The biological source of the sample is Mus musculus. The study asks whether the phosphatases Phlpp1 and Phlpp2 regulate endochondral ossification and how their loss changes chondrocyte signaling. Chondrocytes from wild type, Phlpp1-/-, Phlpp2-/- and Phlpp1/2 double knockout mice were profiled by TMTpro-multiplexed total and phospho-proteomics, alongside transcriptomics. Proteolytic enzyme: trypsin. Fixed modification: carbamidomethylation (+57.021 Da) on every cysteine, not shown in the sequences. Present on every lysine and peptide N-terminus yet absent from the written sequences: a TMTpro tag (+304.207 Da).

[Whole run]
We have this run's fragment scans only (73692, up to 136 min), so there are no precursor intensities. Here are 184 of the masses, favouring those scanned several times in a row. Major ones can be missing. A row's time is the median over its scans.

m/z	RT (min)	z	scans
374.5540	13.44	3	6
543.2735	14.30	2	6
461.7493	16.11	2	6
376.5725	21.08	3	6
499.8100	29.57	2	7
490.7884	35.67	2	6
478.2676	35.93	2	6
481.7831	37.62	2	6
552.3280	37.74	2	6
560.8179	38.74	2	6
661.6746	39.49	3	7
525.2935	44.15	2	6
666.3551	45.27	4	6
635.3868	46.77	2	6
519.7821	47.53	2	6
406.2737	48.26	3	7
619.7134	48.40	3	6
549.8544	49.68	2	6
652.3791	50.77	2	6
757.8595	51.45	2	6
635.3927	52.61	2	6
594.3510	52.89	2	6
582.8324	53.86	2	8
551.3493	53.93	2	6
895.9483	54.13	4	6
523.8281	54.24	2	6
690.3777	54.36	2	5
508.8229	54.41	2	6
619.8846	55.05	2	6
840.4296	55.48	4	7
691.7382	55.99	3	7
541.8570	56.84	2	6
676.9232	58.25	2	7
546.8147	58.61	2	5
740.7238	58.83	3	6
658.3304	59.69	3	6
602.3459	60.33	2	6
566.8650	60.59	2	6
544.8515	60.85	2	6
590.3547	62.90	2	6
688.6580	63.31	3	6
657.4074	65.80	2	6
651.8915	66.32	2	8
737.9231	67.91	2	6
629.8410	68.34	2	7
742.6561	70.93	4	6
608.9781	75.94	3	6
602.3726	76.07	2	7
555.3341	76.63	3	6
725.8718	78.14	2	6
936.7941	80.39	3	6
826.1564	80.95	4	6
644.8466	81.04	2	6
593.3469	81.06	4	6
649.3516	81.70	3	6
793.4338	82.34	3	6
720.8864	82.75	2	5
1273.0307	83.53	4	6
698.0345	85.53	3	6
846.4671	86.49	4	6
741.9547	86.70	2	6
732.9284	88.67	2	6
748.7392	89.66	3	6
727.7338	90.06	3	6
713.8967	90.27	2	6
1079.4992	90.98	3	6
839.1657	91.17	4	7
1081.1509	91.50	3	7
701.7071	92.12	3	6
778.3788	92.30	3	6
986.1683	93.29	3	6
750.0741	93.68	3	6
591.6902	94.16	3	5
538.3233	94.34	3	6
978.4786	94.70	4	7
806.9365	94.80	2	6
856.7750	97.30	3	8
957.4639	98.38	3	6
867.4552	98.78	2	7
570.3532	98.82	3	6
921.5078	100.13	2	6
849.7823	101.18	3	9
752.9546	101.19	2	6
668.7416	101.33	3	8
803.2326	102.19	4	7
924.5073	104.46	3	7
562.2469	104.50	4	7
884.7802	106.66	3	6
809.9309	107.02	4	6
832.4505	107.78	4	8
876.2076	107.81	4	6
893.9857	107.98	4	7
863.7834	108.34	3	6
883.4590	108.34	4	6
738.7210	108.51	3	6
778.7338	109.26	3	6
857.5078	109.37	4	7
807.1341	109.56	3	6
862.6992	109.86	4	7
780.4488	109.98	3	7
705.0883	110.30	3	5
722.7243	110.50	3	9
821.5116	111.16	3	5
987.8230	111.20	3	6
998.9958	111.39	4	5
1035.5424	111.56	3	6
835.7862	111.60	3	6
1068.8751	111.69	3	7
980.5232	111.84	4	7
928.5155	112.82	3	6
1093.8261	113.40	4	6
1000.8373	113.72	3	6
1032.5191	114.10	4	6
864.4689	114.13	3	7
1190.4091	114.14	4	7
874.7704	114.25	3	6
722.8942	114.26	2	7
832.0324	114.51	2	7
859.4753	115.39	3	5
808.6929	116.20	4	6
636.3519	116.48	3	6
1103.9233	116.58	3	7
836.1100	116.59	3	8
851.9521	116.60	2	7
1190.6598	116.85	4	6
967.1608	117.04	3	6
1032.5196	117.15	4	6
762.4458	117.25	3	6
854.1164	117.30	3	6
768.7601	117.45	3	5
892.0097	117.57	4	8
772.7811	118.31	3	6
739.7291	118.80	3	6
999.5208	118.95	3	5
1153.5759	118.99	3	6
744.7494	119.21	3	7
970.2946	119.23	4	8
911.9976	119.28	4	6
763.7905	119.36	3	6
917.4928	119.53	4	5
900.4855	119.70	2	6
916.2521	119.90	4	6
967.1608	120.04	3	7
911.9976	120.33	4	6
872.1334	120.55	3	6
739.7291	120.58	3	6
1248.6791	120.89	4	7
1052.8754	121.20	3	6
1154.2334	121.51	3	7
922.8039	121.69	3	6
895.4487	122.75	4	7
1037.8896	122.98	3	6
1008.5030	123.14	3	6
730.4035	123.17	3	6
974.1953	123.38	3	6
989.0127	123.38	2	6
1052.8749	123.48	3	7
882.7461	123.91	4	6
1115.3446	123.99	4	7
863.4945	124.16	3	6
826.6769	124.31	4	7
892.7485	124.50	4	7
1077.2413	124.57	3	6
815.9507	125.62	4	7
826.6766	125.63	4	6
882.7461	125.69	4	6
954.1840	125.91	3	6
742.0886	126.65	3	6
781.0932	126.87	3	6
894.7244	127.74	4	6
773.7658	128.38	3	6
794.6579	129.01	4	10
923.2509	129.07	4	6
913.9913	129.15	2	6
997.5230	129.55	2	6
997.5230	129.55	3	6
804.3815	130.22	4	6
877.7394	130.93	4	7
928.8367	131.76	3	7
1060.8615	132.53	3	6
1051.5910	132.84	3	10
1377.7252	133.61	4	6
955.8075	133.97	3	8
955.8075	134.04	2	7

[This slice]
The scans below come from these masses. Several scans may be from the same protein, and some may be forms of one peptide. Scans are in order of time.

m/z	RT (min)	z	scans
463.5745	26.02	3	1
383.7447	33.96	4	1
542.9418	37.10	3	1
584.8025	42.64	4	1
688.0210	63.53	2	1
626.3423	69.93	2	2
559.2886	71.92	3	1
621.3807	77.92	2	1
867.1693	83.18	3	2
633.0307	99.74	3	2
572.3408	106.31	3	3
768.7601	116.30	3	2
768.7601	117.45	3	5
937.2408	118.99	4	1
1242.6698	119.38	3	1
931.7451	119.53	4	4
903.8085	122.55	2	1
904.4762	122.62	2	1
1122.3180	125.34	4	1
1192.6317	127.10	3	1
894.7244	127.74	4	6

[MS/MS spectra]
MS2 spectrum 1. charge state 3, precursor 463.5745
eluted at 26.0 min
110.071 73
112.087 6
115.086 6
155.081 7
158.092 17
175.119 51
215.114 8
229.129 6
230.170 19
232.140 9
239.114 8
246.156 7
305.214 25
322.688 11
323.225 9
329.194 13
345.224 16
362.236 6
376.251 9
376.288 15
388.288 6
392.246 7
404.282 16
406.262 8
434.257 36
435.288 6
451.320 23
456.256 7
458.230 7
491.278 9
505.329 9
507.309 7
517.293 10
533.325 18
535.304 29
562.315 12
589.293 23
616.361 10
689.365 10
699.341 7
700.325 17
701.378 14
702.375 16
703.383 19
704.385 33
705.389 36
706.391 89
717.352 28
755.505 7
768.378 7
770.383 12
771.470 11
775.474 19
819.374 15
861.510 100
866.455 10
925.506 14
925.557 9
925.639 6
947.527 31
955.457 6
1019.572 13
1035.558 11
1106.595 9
Fragment matches: 175.119 y1 +R, 232.140 y2 +G, 345.224 y3 +L, 589.293 y5 +DE, 717.352 y6 +Q, 955.457 y8 +TH, 434.257 b1 +E, 535.304 b2 +T, 458.230 b5++ +HQD, 158.092 y1-NH3, 215.114 y2-NH3, 456.256 y4-H2O, 699.341 y6-H2O, 700.325 y6-NH3, 517.293 b2-H2O, 406.262 a1, 507.309 a2, 110.071 immonium H, 112.087 immonium R-NH3, 305.214 tag ion
Suggested sequence: ETHQDELGR - 99%

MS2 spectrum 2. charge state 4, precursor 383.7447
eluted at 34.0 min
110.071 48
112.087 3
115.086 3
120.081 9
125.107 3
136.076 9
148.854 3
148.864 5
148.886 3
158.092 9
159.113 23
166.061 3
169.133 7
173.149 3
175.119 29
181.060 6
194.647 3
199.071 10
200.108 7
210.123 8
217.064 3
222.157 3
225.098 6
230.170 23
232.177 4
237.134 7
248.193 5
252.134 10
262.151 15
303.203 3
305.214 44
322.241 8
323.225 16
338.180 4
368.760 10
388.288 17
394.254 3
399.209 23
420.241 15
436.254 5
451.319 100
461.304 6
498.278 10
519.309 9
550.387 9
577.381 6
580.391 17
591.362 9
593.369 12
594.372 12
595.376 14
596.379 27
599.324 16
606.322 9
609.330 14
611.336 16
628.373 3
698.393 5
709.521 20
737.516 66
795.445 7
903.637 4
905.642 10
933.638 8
Fragment matches: 175.119 y1 +R, 262.151 y2 +S, 399.209 y3 +H, 200.108 y3++, 498.278 y4 +V, 599.324 y5 +T, 698.393 y6 +V, 795.445 y7 +P, 737.516 b1 +K, 933.638 b3 +PV, 158.092 y1-NH3, 709.521 a1, 905.642 a3, 338.180 internal TVH, 110.071 immonium H, 112.087 immonium R-NH3, 305.214 tag ion
Suggested sequence: KPVTVHSR - 99%

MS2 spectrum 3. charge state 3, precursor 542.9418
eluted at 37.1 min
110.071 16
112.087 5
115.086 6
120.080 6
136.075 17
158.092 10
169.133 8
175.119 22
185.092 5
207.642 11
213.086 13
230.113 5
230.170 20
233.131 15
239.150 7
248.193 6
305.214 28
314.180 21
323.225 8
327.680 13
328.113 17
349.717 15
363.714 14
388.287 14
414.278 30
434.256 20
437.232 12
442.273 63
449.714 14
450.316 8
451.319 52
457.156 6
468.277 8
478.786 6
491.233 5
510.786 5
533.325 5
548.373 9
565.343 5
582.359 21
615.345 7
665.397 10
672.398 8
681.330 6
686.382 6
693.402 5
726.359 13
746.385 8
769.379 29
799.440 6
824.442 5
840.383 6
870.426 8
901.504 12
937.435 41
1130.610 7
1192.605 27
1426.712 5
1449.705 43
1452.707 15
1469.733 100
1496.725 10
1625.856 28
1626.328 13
Fragment matches: 451.319 y1 +K, 582.359 y2 +M, 442.273 b1 +H, 327.680 b3++ +PD, 769.379 b4 +D, 449.714 b5++ +E, 665.397 y3-CH4SO, 414.278 a1, 328.113 internal PDD, 457.156 internal PDDE, 110.071 immonium H, 305.214 tag ion
Suggested sequence: HPDDEM(ox)MK - 98%

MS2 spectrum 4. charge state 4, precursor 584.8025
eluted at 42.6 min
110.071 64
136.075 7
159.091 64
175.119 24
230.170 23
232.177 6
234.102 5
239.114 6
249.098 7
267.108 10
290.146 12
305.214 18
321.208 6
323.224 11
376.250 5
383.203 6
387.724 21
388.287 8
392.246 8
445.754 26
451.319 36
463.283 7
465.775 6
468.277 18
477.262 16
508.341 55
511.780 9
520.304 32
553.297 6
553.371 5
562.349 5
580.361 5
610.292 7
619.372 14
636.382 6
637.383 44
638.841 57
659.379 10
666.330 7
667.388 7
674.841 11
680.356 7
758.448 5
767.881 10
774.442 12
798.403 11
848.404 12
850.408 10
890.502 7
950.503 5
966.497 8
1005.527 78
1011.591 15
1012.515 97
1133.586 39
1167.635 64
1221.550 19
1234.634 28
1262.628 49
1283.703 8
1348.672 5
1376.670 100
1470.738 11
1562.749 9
Fragment matches: 451.319 y1 +K, 508.341 y2 +G, 637.383 y3 +E, 774.442 y4 +H, 387.724 y4++, 666.330 y8++, 890.502 b6, 445.754 b6++, 1005.527 b7 +D, 1133.586 b8 +Q, 1262.628 b9 +E, 1376.670 b10 +N, 1562.749 b11 +W, 850.408 b12++ +H, 610.292 b13+++ +E, 619.372 y3-H2O, 659.379 b4-NH3, 758.448 b5-NH3, 1234.634 a9, 1348.672 a10, 239.114 internal HE-CO, 249.098 internal HE-H2O, 267.108 internal HE, 110.071 immonium H, 159.091 immonium W, 305.214 tag ion
Suggested sequence: RSAGVDDQENWHEGK - 99%

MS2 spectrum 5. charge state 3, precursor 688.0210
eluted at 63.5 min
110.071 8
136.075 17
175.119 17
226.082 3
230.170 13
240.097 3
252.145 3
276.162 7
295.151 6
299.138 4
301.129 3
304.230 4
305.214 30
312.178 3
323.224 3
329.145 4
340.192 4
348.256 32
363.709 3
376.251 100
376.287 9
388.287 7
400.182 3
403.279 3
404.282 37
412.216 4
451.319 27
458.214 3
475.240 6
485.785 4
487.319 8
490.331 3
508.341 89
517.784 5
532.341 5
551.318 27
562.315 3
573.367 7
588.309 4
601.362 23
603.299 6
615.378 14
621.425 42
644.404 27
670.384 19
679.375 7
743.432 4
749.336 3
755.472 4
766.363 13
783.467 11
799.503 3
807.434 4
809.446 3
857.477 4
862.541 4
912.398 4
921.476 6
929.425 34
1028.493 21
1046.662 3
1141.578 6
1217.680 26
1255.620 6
Fragment matches: 175.119 y1 +R, 312.178 y2 +H, 475.240 y3 +Y, 603.299 y4 +Q, 766.363 y5 +Y, 929.425 y6 +Y, 1028.493 y7 +V, 1141.578 y8 +L, 1255.620 y9 +N, 404.282 b1 +V, 551.318 b2 +M(ox), 679.375 b3 +Q, 807.434 b4 +Q, 921.476 b5 +N, 295.151 y2-NH3, 458.214 y3-NH3, 749.336 y5-NH3, 912.398 y6-NH3, 487.319 b2-CH4SO, 615.378 b3-CH4SO, 743.432 b4-CH4SO, 857.477 b5-CH4SO, 376.287 a1, 110.071 immonium H, 136.075 immonium Y, 305.214 tag ion
Suggested sequence: VM(ox)QQNLVYYQYHR - 99%

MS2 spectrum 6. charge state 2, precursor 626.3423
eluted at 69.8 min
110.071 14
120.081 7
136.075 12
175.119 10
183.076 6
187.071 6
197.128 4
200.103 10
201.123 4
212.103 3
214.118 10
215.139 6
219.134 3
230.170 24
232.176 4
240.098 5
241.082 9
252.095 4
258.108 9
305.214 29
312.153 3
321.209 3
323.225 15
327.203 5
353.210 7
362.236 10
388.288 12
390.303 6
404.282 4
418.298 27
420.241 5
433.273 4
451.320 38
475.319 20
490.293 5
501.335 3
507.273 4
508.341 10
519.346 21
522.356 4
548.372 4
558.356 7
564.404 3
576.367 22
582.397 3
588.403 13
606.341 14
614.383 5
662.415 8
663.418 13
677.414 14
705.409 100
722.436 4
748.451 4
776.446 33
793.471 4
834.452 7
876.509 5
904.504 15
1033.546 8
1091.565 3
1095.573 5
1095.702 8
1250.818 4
Fragment matches: 219.134 y2 +LS, 418.298 b1 +L, 519.346 b2 +T, 576.367 b3 +G, 705.409 b4 +E, 776.446 b5 +A, 904.504 b6 +Q, 1033.546 b7 +E, 201.123 y2-H2O, 501.335 b2-H2O, 558.356 b3-H2O, 390.303 a1, 548.372 a3, 677.414 a4, 748.451 a5, 876.509 a6, 240.098 internal GEA-H2O, 258.108 internal GEA, 305.214 tag ion
Suggested sequence: LTGEAQELS - 95%

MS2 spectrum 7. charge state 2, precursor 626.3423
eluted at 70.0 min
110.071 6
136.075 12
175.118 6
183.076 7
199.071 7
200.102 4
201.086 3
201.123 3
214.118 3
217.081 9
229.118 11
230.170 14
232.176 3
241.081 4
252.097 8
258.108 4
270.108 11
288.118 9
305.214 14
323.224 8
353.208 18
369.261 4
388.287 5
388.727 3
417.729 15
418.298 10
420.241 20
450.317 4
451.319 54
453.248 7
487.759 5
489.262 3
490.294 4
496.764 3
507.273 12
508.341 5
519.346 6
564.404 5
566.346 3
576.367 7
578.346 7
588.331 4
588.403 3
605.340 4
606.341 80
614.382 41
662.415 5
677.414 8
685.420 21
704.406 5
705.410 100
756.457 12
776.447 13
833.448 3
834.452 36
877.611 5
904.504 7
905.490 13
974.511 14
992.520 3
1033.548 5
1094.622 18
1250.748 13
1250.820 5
The same precursor as scan 6 and at about the same time. Shared peaks include scan 6's b1, b2, b3, b4, b5, b6 and b7.
Fragment matches: 418.298 b1 +L, 519.346 b2 +T, 576.367 b3 +G, 705.410 b4 +E, 776.447 b5 +A, 904.504 b6 +Q, 1033.548 b7 +E, 201.123 y2-H2O, 677.414 a4, 305.214 tag ion
Suggested sequence: LTGEAQELS - 90%

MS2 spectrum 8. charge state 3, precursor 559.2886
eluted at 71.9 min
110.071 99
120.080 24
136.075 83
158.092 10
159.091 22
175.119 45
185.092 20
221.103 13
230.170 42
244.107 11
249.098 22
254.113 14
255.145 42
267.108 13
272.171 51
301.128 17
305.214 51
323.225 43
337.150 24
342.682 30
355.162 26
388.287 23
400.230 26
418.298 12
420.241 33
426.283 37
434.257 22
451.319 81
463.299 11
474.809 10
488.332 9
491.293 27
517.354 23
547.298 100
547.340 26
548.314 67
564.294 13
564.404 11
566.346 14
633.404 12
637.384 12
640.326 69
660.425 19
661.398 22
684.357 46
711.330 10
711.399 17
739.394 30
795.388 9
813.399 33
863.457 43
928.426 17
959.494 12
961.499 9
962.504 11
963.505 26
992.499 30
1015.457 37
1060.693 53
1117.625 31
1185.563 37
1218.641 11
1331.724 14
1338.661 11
Fragment matches: 175.119 y1 +R, 272.171 y2 +P, 400.230 y3 +Q, 547.298 y4 +F, 684.357 y5 +H, 342.682 y5++, 813.399 y6 +E, 928.426 y7 +D, 1015.457 y8 +S, 1185.563 y10 +GL, 491.293 b1 +W, 548.314 b2 +G, 661.398 b3 +L, 863.457 b5 +SD, 992.499 b6 +E, 158.092 y1-NH3, 255.145 y2-NH3, 795.388 y6-H2O, 463.299 a1, 633.404 a3, 249.098 internal EH-H2O, 267.108 internal EH, 110.071 immonium H, 120.080 immonium F, 159.091 immonium W, 305.214 tag ion
Suggested sequence: WGLSDEHFQPR - 99%

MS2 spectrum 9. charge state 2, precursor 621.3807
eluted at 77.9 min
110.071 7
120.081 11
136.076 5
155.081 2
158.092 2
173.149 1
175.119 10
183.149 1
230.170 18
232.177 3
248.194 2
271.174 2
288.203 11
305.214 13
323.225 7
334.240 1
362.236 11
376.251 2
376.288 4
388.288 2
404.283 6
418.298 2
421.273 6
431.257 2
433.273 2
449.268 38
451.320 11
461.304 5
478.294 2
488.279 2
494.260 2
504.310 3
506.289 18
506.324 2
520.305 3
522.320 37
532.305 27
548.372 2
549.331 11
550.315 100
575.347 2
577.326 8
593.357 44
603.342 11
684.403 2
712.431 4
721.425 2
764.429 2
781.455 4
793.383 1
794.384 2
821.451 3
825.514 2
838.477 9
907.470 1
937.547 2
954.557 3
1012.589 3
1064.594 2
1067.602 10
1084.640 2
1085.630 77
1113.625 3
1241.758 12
Fragment matches: 175.119 y1 +R, 288.203 y2 +I, 684.403 y6, 781.455 y7 +P, 838.477 y8 +G, 404.283 b1 +V, 461.304 b2 +G, 712.431 b5 +PPG, 825.514 b6 +L, 954.557 b7 +E, 158.092 y1-NH3, 271.174 y2-NH3, 764.429 y7-NH3, 821.451 y8-NH3, 376.288 a1, 1241.758 parent, 305.214 tag ion
Suggested sequence: VGPPGLEIR - 90%

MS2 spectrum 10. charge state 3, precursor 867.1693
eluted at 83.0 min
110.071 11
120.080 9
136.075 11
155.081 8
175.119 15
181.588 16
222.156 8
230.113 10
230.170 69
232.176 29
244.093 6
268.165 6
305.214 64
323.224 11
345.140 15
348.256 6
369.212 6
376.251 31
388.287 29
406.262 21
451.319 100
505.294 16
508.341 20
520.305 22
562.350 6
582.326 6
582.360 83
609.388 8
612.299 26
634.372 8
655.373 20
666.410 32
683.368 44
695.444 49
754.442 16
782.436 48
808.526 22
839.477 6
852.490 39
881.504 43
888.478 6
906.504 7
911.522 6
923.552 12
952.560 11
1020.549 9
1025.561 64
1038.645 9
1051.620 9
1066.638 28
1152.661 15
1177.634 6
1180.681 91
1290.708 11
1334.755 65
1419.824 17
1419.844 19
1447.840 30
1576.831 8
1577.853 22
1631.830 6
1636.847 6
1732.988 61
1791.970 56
Fragment matches: 451.319 y1 +K, 582.360 y2 +M, 695.444 y3 +I, 808.526 y4 +I, 923.552 y5 +D, 1051.620 y6 +Q, 1152.661 y7 +T, 1419.824 y10 +PGL, 376.251 b1 +A, 505.294 b2 +E, 1066.638 b4 +KE, 1180.681 b5 +N, 1334.755 b7 +PG, 1447.840 b8 +L, 1791.970 b11 +TQD, 582.326 b5-NH3++, 348.256 a1, 1038.645 a4, 1419.844 a8, 155.081 internal PG, 230.113 internal TQ, 244.093 internal EN, 268.165 internal PGL, 345.140 internal TQD, 369.212 internal PGLT, 562.350 internal EK, 612.299 internal PGLTQD, 305.214 tag ion
Suggested sequence: AEKENPGLTQDIIMK - 99%

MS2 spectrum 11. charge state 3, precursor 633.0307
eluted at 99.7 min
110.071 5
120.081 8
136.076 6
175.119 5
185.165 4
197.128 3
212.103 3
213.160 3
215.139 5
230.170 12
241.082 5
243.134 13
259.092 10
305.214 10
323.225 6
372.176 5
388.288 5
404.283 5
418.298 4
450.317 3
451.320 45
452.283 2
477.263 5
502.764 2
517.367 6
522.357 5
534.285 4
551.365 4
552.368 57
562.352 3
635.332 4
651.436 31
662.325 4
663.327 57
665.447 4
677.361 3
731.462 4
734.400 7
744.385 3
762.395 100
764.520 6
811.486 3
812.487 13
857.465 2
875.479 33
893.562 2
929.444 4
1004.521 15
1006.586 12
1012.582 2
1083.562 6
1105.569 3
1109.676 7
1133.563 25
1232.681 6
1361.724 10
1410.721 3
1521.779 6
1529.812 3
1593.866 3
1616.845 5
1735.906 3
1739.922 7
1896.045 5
Fragment matches: 451.320 y1 +K, 552.368 y2 +T, 651.436 y3 +V, 764.520 y4 +I, 893.562 y5 +E, 477.263 b2 +GD, 534.285 b3 +G, 663.327 b4 +E, 762.395 b5 +V, 875.479 b6 +L, 1004.521 b7 +E, 1133.563 b8 +E, 744.385 b5-H2O, 857.465 b6-H2O, 635.332 a4, 734.400 a5, 1105.569 a8, 185.165 internal VL-CO, 213.160 internal VL, 215.139 internal LE-CO, 241.082 internal EE-H2O, 243.134 internal LE, 259.092 internal EE, 372.176 internal LEE, 305.214 tag ion
Suggested sequence: GDGEVLEEIVTK - 99%

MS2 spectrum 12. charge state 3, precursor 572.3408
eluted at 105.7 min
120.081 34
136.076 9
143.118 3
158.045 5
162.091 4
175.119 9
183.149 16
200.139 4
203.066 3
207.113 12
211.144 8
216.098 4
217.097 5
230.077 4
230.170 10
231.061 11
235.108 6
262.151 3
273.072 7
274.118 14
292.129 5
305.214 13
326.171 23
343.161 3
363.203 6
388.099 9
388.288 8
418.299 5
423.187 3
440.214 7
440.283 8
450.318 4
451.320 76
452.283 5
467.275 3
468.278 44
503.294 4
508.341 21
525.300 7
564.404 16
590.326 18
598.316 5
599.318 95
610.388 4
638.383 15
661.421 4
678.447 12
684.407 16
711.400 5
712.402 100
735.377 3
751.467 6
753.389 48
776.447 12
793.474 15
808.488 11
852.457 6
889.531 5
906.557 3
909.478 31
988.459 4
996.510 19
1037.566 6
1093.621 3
Fragment matches: 451.320 y1 +K, 564.404 y2 +L, 678.447 y3 +N, 793.474 y4 +D, 906.557 y5 +L, 468.278 b1 +Y, 599.318 b2 +M, 712.402 b3 +L, 1037.566 b6 +PLD, 661.421 y3-NH3, 776.447 y4-NH3, 889.531 y5-NH3, 440.283 a1, 684.407 a3, 183.149 internal LP-CO, 211.144 internal LP, 230.077 internal DN, 326.171 internal PLD, 343.161 internal LDN, 440.214 internal PLDN, 136.076 immonium Y, 305.214 tag ion
Suggested sequence: YMLPLDNLK - 99%

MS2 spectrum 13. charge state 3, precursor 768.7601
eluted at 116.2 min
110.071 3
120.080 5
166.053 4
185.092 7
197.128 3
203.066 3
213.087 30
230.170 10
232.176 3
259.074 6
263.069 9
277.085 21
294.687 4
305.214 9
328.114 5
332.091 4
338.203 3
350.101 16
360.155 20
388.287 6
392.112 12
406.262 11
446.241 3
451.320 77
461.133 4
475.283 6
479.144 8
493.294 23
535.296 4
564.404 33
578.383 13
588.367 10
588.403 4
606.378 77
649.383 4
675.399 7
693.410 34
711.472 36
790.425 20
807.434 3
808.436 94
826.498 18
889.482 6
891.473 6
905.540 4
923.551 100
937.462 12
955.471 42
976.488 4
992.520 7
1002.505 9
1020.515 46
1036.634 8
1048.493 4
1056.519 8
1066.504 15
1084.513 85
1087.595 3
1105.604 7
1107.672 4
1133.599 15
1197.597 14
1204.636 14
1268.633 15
Fragment matches: 451.320 y1 +K, 564.404 y2 +L, 711.472 y3 +F, 826.498 y4 +D, 923.551 y5 +P, 1036.634 y6 +L, 1107.672 y7 +A, 675.399 y9++ +EL, 406.262 b1 +T, 493.294 b2 +S, 606.378 b3 +I, 693.410 b4 +S, 808.436 b5 +D, 955.471 b6 +M(ox), 1084.513 b7 +E, 1197.597 b8 +L, 1268.633 b9 +A, 905.540 y5-H2O, 475.283 b2-H2O, 588.367 b3-H2O, 790.425 b5-H2O, 891.473 b6-CH4SO, 937.462 b6-H2O, 1020.515 b7-CH4SO, 1066.504 b7-H2O, 1133.599 b8-CH4SO, 1204.636 b9-CH4SO, 578.383 a3, 1056.519 a7, 185.092 internal PD-CO, 203.066 internal SD, 213.087 internal PD, 259.074 internal M(ox)E-H2O, 263.069 internal DM(ox), 277.085 internal M(ox)E, 332.091 internal SDM(ox)-H2O, 350.101 internal SDM(ox), 360.155 internal PDF, 392.112 internal DM(ox)E, 479.144 internal SDM(ox)E, 120.080 immonium F, 305.214 tag ion
Suggested sequence: TSISDM(ox)ELALPDFLK - 99%

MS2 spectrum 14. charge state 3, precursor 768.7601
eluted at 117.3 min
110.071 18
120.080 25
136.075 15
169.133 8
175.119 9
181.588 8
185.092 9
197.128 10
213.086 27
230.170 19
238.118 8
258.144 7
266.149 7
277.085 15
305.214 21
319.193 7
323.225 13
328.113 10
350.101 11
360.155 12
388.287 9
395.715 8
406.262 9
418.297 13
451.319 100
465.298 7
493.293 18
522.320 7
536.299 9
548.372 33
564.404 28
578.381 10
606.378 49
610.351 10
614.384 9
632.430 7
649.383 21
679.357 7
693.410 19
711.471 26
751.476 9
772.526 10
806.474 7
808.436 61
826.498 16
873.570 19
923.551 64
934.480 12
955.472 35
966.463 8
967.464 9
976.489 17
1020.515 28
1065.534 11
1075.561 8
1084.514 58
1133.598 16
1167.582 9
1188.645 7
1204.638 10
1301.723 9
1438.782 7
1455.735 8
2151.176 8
Same precursor as scan 13. The peaks in common include that scan's b5, b6, b7, y1, y2, y3, y4 and y5.
Fragment matches: 451.319 y1 +K, 564.404 y2 +L, 711.471 y3 +F, 826.498 y4 +D, 923.551 y5 +P, 406.262 b1 +T, 493.293 b2 +S, 606.378 b3 +I, 693.410 b4 +S, 808.436 b5 +D, 955.472 b6 +M(ox), 1084.514 b7 +E, 1020.515 b7-CH4SO, 1133.598 b8-CH4SO, 1204.638 b9-CH4SO, 465.298 a2, 578.381 a3, 185.092 internal PD-CO, 213.086 internal PD, 277.085 internal M(ox)E, 350.101 internal SDM(ox), 360.155 internal PDF, 120.080 immonium F, 305.214 tag ion
Suggested sequence: TSISDM(ox)ELALPDFLK - 99%

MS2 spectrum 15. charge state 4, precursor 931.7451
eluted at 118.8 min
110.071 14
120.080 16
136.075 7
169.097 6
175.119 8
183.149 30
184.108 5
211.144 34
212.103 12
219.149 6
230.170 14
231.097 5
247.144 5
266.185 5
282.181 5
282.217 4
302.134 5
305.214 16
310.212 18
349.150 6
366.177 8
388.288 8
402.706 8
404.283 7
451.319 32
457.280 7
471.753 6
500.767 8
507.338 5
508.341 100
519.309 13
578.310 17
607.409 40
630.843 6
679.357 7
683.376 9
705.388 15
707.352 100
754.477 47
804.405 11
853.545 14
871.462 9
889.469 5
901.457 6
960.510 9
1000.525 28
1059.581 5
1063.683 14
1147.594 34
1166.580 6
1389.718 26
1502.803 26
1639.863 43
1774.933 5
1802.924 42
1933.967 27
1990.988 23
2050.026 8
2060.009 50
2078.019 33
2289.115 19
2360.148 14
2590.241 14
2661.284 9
Fragment matches: 451.319 y1 +K, 508.341 y2 +G, 607.409 y3 +V, 754.477 y4 +F, 853.545 y5 +V, 1063.683 y7 +PL, 578.310 b3 +GSE, 707.352 b4 +E, 804.405 b5 +P, 901.457 b6 +P, 1000.525 b7 +V, 1147.594 b8 +F, 1389.718 b10 +LE, 1502.803 b11 +I, 1639.863 b12 +H, 1802.924 b13 +Y, 1933.967 b14 +M, 1990.988 b15 +G, 2078.019 b16 +S, 2289.115 b18 +PN, 2360.148 b19 +A, 2590.241 b21 +TE, 2661.284 b22 +A, 2060.009 b16-H2O, 679.357 a4, 1774.933 a13, 2050.026 a16, 169.097 internal AP, 183.149 internal PL-CO, 184.108 internal PN-CO, 211.144 internal PL, 212.103 internal PN, 219.149 internal VF-CO, 231.097 internal TE, 247.144 internal VF, 282.181 internal APL, 302.134 internal ATE, 310.212 internal PLV, 457.280 internal PVFL, 683.376 internal PPVFLE, 110.071 immonium H, 120.080 immonium F, 136.075 immonium Y, 305.214 tag ion
Suggested sequence: GSEEPPVFLEIHYMGSPNATEAPLVFVGK - 99%

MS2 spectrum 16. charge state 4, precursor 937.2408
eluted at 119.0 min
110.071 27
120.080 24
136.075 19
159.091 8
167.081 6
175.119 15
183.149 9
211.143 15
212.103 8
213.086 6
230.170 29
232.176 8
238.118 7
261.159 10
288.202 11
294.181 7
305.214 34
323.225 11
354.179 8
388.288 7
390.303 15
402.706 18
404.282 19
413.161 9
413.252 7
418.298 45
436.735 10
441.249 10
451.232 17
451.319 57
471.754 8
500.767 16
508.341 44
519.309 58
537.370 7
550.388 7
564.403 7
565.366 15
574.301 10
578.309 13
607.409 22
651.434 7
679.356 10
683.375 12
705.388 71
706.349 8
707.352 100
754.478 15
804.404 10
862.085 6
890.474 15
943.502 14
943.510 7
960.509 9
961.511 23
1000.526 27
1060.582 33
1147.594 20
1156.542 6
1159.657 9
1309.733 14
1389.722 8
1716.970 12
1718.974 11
Fragment matches: 451.319 y1 +K, 508.341 y2 +G, 607.409 y3 +V, 754.478 y4 +F, 578.309 b3 +GSE, 707.352 b4 +E, 804.404 b5 +P, 1000.526 b7 +PV, 1147.594 b8 +F, 1389.722 b10 +LE, 679.356 a4, 294.181 internal PPV, 441.249 internal PPVF, 683.375 internal PPVFLE, 110.071 immonium H, 120.080 immonium F, 136.075 immonium Y, 305.214 tag ion
Suggested sequence: GSEEPPVFLEIHYMGSPNATEAPLVFVGK with a sodium ion in place of a proton (+21.982 Da); the site is not settled - 40%

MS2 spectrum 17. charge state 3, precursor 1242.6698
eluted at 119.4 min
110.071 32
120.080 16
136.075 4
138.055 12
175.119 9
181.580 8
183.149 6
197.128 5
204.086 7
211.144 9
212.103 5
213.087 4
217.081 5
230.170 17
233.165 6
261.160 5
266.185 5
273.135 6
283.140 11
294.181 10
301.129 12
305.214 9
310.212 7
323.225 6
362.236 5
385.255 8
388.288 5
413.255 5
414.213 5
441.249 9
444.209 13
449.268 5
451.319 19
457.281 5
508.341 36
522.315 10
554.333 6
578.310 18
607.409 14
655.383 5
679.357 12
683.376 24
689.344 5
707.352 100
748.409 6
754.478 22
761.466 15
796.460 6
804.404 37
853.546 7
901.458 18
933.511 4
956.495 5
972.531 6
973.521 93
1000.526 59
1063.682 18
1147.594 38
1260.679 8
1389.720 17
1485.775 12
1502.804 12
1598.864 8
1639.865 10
Fragment matches: 451.319 y1 +K, 508.341 y2 +G, 607.409 y3 +V, 754.478 y4 +F, 853.546 y5 +V, 1063.682 y7 +PL, 362.236 b1 +G, 449.268 b2 +S, 578.310 b3 +E, 707.352 b4 +E, 804.404 b5 +P, 901.458 b6 +P, 1000.526 b7 +V, 1147.594 b8 +F, 1260.679 b9 +L, 1389.720 b10 +E, 1502.804 b11 +I, 1639.865 b12 +H, 689.344 b4-H2O, 679.357 a4, 972.531 a7, 183.149 internal PL-CO, 197.128 internal PV, 211.144 internal PL, 212.103 internal PN, 217.081 internal SE, 233.165 internal FL-CO, 261.160 internal FL, 273.135 internal HY-CO, 283.140 internal PNA, 294.181 internal PPV, 301.129 internal HY, 310.212 internal PLV, 414.213 internal IHY, 441.249 internal PPVF, 457.281 internal PVFL, 554.333 internal PPVFL, 683.376 internal PPVFLE, 110.071 immonium H, 120.080 immonium F, 136.075 immonium Y, 305.214 tag ion
Suggested sequence: GSEEPPVFLEIHYMGSPNATEAPLVFVGK at M+2 - 85%; alternatively GSEEPPVFLEIHYMGSPN(deam)ATEAPLVFVGK at M+1 - 5%
A deamidated peptide is hard to tell from a heavier isotope of the unmodified one.

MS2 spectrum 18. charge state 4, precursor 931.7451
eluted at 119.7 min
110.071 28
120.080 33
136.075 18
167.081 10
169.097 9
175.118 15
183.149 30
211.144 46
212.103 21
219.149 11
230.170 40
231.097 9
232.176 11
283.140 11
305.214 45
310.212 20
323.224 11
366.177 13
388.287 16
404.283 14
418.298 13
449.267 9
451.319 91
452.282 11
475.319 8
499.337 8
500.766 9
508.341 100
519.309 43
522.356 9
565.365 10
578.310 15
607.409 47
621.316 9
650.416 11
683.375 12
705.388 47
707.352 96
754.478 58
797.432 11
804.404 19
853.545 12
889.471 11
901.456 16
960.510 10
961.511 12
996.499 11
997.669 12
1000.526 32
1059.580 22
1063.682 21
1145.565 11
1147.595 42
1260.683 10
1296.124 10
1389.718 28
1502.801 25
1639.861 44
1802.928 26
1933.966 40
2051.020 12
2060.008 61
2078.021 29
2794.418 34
Same precursor as scan 15. Recurring here: that scan's b14, b16, y1, y2, y3, y4, y5 and y7.
Fragment matches: 451.319 y1 +K, 508.341 y2 +G, 607.409 y3 +V, 754.478 y4 +F, 853.545 y5 +V, 1063.682 y7 +PL, 449.267 b2 +GS, 578.310 b3 +E, 707.352 b4 +E, 804.404 b5 +P, 901.456 b6 +P, 1000.526 b7 +V, 1147.595 b8 +F, 1260.683 b9 +L, 1389.718 b10 +E, 1502.801 b11 +I, 1639.861 b12 +H, 1802.928 b13 +Y, 1933.966 b14 +M, 2078.021 b16 +GS, 2060.008 b16-H2O, 169.097 internal AP, 183.149 internal PL-CO, 211.144 internal PL, 212.103 internal PN, 231.097 internal TE, 283.140 internal PNA, 310.212 internal PLV, 683.375 internal PPVFLE, 110.071 immonium H, 120.080 immonium F, 136.075 immonium Y, 305.214 tag ion
Suggested sequence: GSEEPPVFLEIHYMGSPNATEAPLVFVGK - 99%

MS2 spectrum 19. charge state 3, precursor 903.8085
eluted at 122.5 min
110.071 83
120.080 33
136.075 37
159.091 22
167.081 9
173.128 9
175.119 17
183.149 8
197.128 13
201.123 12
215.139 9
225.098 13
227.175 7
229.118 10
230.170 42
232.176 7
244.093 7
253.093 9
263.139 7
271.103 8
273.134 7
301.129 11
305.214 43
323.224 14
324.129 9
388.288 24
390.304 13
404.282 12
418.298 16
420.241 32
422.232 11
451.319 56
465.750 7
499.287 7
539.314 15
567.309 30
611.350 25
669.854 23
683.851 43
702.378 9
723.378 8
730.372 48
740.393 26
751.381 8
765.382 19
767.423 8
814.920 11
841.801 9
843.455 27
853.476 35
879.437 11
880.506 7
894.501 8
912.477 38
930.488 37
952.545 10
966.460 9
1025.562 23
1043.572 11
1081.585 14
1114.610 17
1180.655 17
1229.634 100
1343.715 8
Fragment matches: 451.319 y1 +K, 611.350 y2 +C, 740.393 y3 +E, 853.476 y4 +L, 952.545 y5 +V, 1081.585 y6 +E, 1180.655 y7 +V, 1343.715 y8 +Y, 420.241 b1 +D, 567.309 b2 +F, 730.372 b3 +Y, 843.455 b4 +L, 930.488 b5 +S, 1043.572 b6 +I, 1114.610 b7 +A, 1229.634 b8 +D, 683.851 b9++ +H, 765.382 b10++ +Y, 814.920 b11++ +V, 879.437 b12++ +E, 912.477 b5-H2O, 1025.562 b6-H2O, 539.314 a2, 702.378 a3, 173.128 internal LS-CO, 201.123 internal LS, 225.098 internal DH-CO, 229.118 internal VE, 253.093 internal DH, 263.139 internal YV, 273.134 internal HY-CO, 301.129 internal HY, 324.129 internal ADH, 110.071 immonium H, 120.080 immonium F, 136.075 immonium Y, 305.214 tag ion
Suggested sequence: DFYLSIADHYVEVLECK - 99%

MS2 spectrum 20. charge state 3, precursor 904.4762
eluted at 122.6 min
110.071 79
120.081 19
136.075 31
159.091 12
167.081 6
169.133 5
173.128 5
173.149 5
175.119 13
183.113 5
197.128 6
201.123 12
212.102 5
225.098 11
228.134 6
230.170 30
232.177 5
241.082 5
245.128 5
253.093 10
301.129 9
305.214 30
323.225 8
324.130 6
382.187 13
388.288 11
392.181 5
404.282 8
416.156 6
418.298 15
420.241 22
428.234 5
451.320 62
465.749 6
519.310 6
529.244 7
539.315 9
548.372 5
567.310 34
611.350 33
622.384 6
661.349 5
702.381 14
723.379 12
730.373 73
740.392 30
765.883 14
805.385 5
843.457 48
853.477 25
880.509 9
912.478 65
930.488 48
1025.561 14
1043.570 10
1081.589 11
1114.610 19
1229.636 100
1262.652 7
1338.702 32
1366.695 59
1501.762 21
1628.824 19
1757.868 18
Fragment matches: 451.320 y1 +K, 611.350 y2 +C, 740.392 y3 +E, 853.477 y4 +L, 1081.589 y6 +EV, 420.241 b1 +D, 567.310 b2 +F, 730.373 b3 +Y, 843.457 b4 +L, 930.488 b5 +S, 1043.570 b6 +I, 1114.610 b7 +A, 1229.636 b8 +D, 1366.695 b9 +H, 1628.824 b11 +YV, 1757.868 b12 +E, 912.478 b5-H2O, 1025.561 b6-H2O, 539.315 a2, 702.381 a3, 1338.702 a9, 173.128 internal LS-CO, 183.113 internal LS-H2O, 201.123 internal LS, 225.098 internal DH-CO, 253.093 internal DH, 301.129 internal HY, 324.130 internal ADH, 392.181 internal YVE, 416.156 internal DHY, 529.244 internal HYVE, 110.071 immonium H, 120.081 immonium F, 136.075 immonium Y, 305.214 tag ion
Suggested sequence: DFYLSIADHYVEVLECK at M+2 - 99%

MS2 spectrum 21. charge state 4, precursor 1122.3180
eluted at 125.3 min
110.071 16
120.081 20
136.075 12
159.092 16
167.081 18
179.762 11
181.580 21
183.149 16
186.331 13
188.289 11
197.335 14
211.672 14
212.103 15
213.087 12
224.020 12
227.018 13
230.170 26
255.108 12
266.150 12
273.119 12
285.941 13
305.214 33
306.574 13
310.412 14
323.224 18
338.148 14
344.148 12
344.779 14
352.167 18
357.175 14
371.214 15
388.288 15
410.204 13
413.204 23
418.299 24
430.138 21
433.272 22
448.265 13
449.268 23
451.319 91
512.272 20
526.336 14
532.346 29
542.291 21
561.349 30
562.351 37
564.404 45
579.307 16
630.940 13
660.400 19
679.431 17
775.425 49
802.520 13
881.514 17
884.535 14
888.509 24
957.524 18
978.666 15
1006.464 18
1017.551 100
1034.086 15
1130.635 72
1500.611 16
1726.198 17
Fragment matches: 451.319 y1 +K, 564.404 y2 +L, 679.431 y3 +D, 957.524 y5 +YD, 433.272 b1 +Q, 532.346 b2 +V, 660.400 b3 +Q, 775.425 b4 +D, 888.509 b5 +L, 1017.551 b6 +E, 1130.635 b7 +L, 344.148 internal EVD, 357.175 internal QDL, 413.204 internal PSVE, 430.138 internal DPCG, 512.272 internal PSVEV, 136.075 immonium Y, 305.214 tag ion
Suggested sequence: QVQDLELPSVEVDPCGDAQAAAEGAVLGLYEYDDLK - 90%

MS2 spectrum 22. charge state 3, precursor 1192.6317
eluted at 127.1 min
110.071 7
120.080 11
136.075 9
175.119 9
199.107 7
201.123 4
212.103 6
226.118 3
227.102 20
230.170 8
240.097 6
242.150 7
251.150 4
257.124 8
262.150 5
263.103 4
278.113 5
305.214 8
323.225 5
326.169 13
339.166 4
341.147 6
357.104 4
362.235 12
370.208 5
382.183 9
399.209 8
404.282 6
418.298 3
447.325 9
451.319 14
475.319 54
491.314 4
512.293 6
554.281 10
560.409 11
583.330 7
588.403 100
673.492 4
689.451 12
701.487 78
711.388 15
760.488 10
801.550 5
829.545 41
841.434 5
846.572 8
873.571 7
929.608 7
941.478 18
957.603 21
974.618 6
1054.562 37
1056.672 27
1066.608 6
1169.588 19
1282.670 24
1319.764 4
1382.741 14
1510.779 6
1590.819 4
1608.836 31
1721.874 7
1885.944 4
Fragment matches: 175.119 y1 +R, 262.150 y2 +S, 399.209 y3 +H, 841.434 y7, 418.298 b1 +L, 701.487 b4 +IIG, 829.545 b5 +Q, 957.603 b6 +Q, 382.183 y3-NH3, 673.492 a4, 801.550 a5, 929.608 a6, 110.071 immonium H, 136.075 immonium Y, 305.214 tag ion
Suggested sequence: LIIGQQCDTITILAQYNPHIHQLNSHSR at M+1 - 65%; alternatively LIGIQQCDTITILAQYNPHIHQLNSHSR at M+1 - 10%; alternatively LIIGQQCDTITILAQ(deam)YNPHIHQLNSHSR - 10%; alternatively LIIGQQCDTITILAQYN(deam)PHIHQLNSHSR - 5%

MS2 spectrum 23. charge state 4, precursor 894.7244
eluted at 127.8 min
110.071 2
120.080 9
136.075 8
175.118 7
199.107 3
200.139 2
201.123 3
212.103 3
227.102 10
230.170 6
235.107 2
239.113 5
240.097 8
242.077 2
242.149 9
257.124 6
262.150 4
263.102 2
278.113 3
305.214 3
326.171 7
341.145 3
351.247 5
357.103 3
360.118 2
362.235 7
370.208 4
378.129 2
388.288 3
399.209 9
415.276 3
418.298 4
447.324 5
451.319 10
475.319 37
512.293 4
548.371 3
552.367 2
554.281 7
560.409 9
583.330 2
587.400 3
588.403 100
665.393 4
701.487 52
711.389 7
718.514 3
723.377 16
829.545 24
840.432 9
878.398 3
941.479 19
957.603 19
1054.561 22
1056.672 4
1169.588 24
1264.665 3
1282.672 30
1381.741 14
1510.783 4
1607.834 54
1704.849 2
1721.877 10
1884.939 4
Fragment matches: 175.118 y1 +R, 262.150 y2 +S, 399.209 y3 +H, 418.298 b1 +L, 701.487 b4 +IIG, 829.545 b5 +Q, 957.603 b6 +Q, 110.071 immonium H, 136.075 immonium Y, 305.214 tag ion
Suggested sequence: LIIGQQCDTITILAQYNPHIHQLN(deam)SHSR - 30%; alternatively LIIGQQCDTITILAQYN(deam)PHIHQLNSHSR - 20%; alternatively LIIGQQCDTITILAQYNPHIHQ(deam)LNSHSR - 15%; alternatively LIIGQQCDTITILAQ(deam)YNPHIHQLNSHSR - 15%

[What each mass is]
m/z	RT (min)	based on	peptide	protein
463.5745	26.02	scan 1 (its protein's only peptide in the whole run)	ETHQDELGR	Ccdc102a (rests on one peptide)
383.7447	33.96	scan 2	KPVTVHSR	Rpl19
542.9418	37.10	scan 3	HPDDEM(ox)MK	Crtap
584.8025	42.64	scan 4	RSAGVDDQENWHEGK	Lap3
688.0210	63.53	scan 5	VM(ox)QQNLVYYQYHR	Crtap
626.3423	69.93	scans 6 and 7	LTGEAQELS	Ifngr1
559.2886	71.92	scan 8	WGLSDEHFQPR	Crtap
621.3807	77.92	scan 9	VGPPGLEIR	Ifngr1
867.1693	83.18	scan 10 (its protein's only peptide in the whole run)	AEKENPGLTQDIIMK	Pdcd10 (rests on one peptide)
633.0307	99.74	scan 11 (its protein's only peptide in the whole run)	GDGEVLEEIVTK	Arl6ip4 (rests on one peptide)
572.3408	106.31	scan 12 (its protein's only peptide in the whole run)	YMLPLDNLK	Dnm2 (or a close relative) (rests on one peptide)
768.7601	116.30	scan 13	TSISDM(ox)ELALPDFLK	Crtap
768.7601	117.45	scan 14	TSISDM(ox)ELALPDFLK	Crtap
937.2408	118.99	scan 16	GSEEPPVFLEIHYMGSPNATEAPLVFVGK and a sodium ion in place of a proton (+21.982 Da), position not fixed by the fragments (only a guess)	Lap3, if the peptide is right
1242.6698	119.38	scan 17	GSEEPPVFLEIHYMGSPNATEAPLVFVGK at M+2	Lap3
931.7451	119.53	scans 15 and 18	GSEEPPVFLEIHYMGSPNATEAPLVFVGK	Lap3
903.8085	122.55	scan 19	DFYLSIADHYVEVLECK	Crtap
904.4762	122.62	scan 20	DFYLSIADHYVEVLECK at M+2	Crtap
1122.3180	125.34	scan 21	QVQDLELPSVEVDPCGDAQAAAEGAVLGLYEYDDLK	Lap3
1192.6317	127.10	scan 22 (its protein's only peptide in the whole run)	LIIGQQCDTITILAQYNPHIHQLNSHSR at M+1 (uncertain)	Dlg5, if the peptide is right (rests on one peptide)
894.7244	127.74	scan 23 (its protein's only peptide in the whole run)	LIIGQQCDTITILAQYNPHIHQLN(deam)SHSR (only a guess)	Dlg5, if the peptide is right (rests on one peptide)

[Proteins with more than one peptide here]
- Scans 3, 5, 8, 13, 14, 19 and 20: 5 peptides of Cartilage-associated protein (Crtap, Q9CYD3). These scans cover residues 174-181, 223-237, 257-273, 329-341 and 344-354 of its 400 residues.
- Scans 4, 15, 17, 18 and 21: 3 peptides of Cytosol aminopeptidase (Lap3, Q9CPY7). These scans cover residues 104-118, 131-166 and 254-282 of its 519 residues. Scan 16 may belong here too.
- Scans 6, 7 and 9: 2 peptides of Interferon gamma receptor 1 (Ifngr1, P15261). These scans cover residues 133-141 and 469-477 of its 477 residues.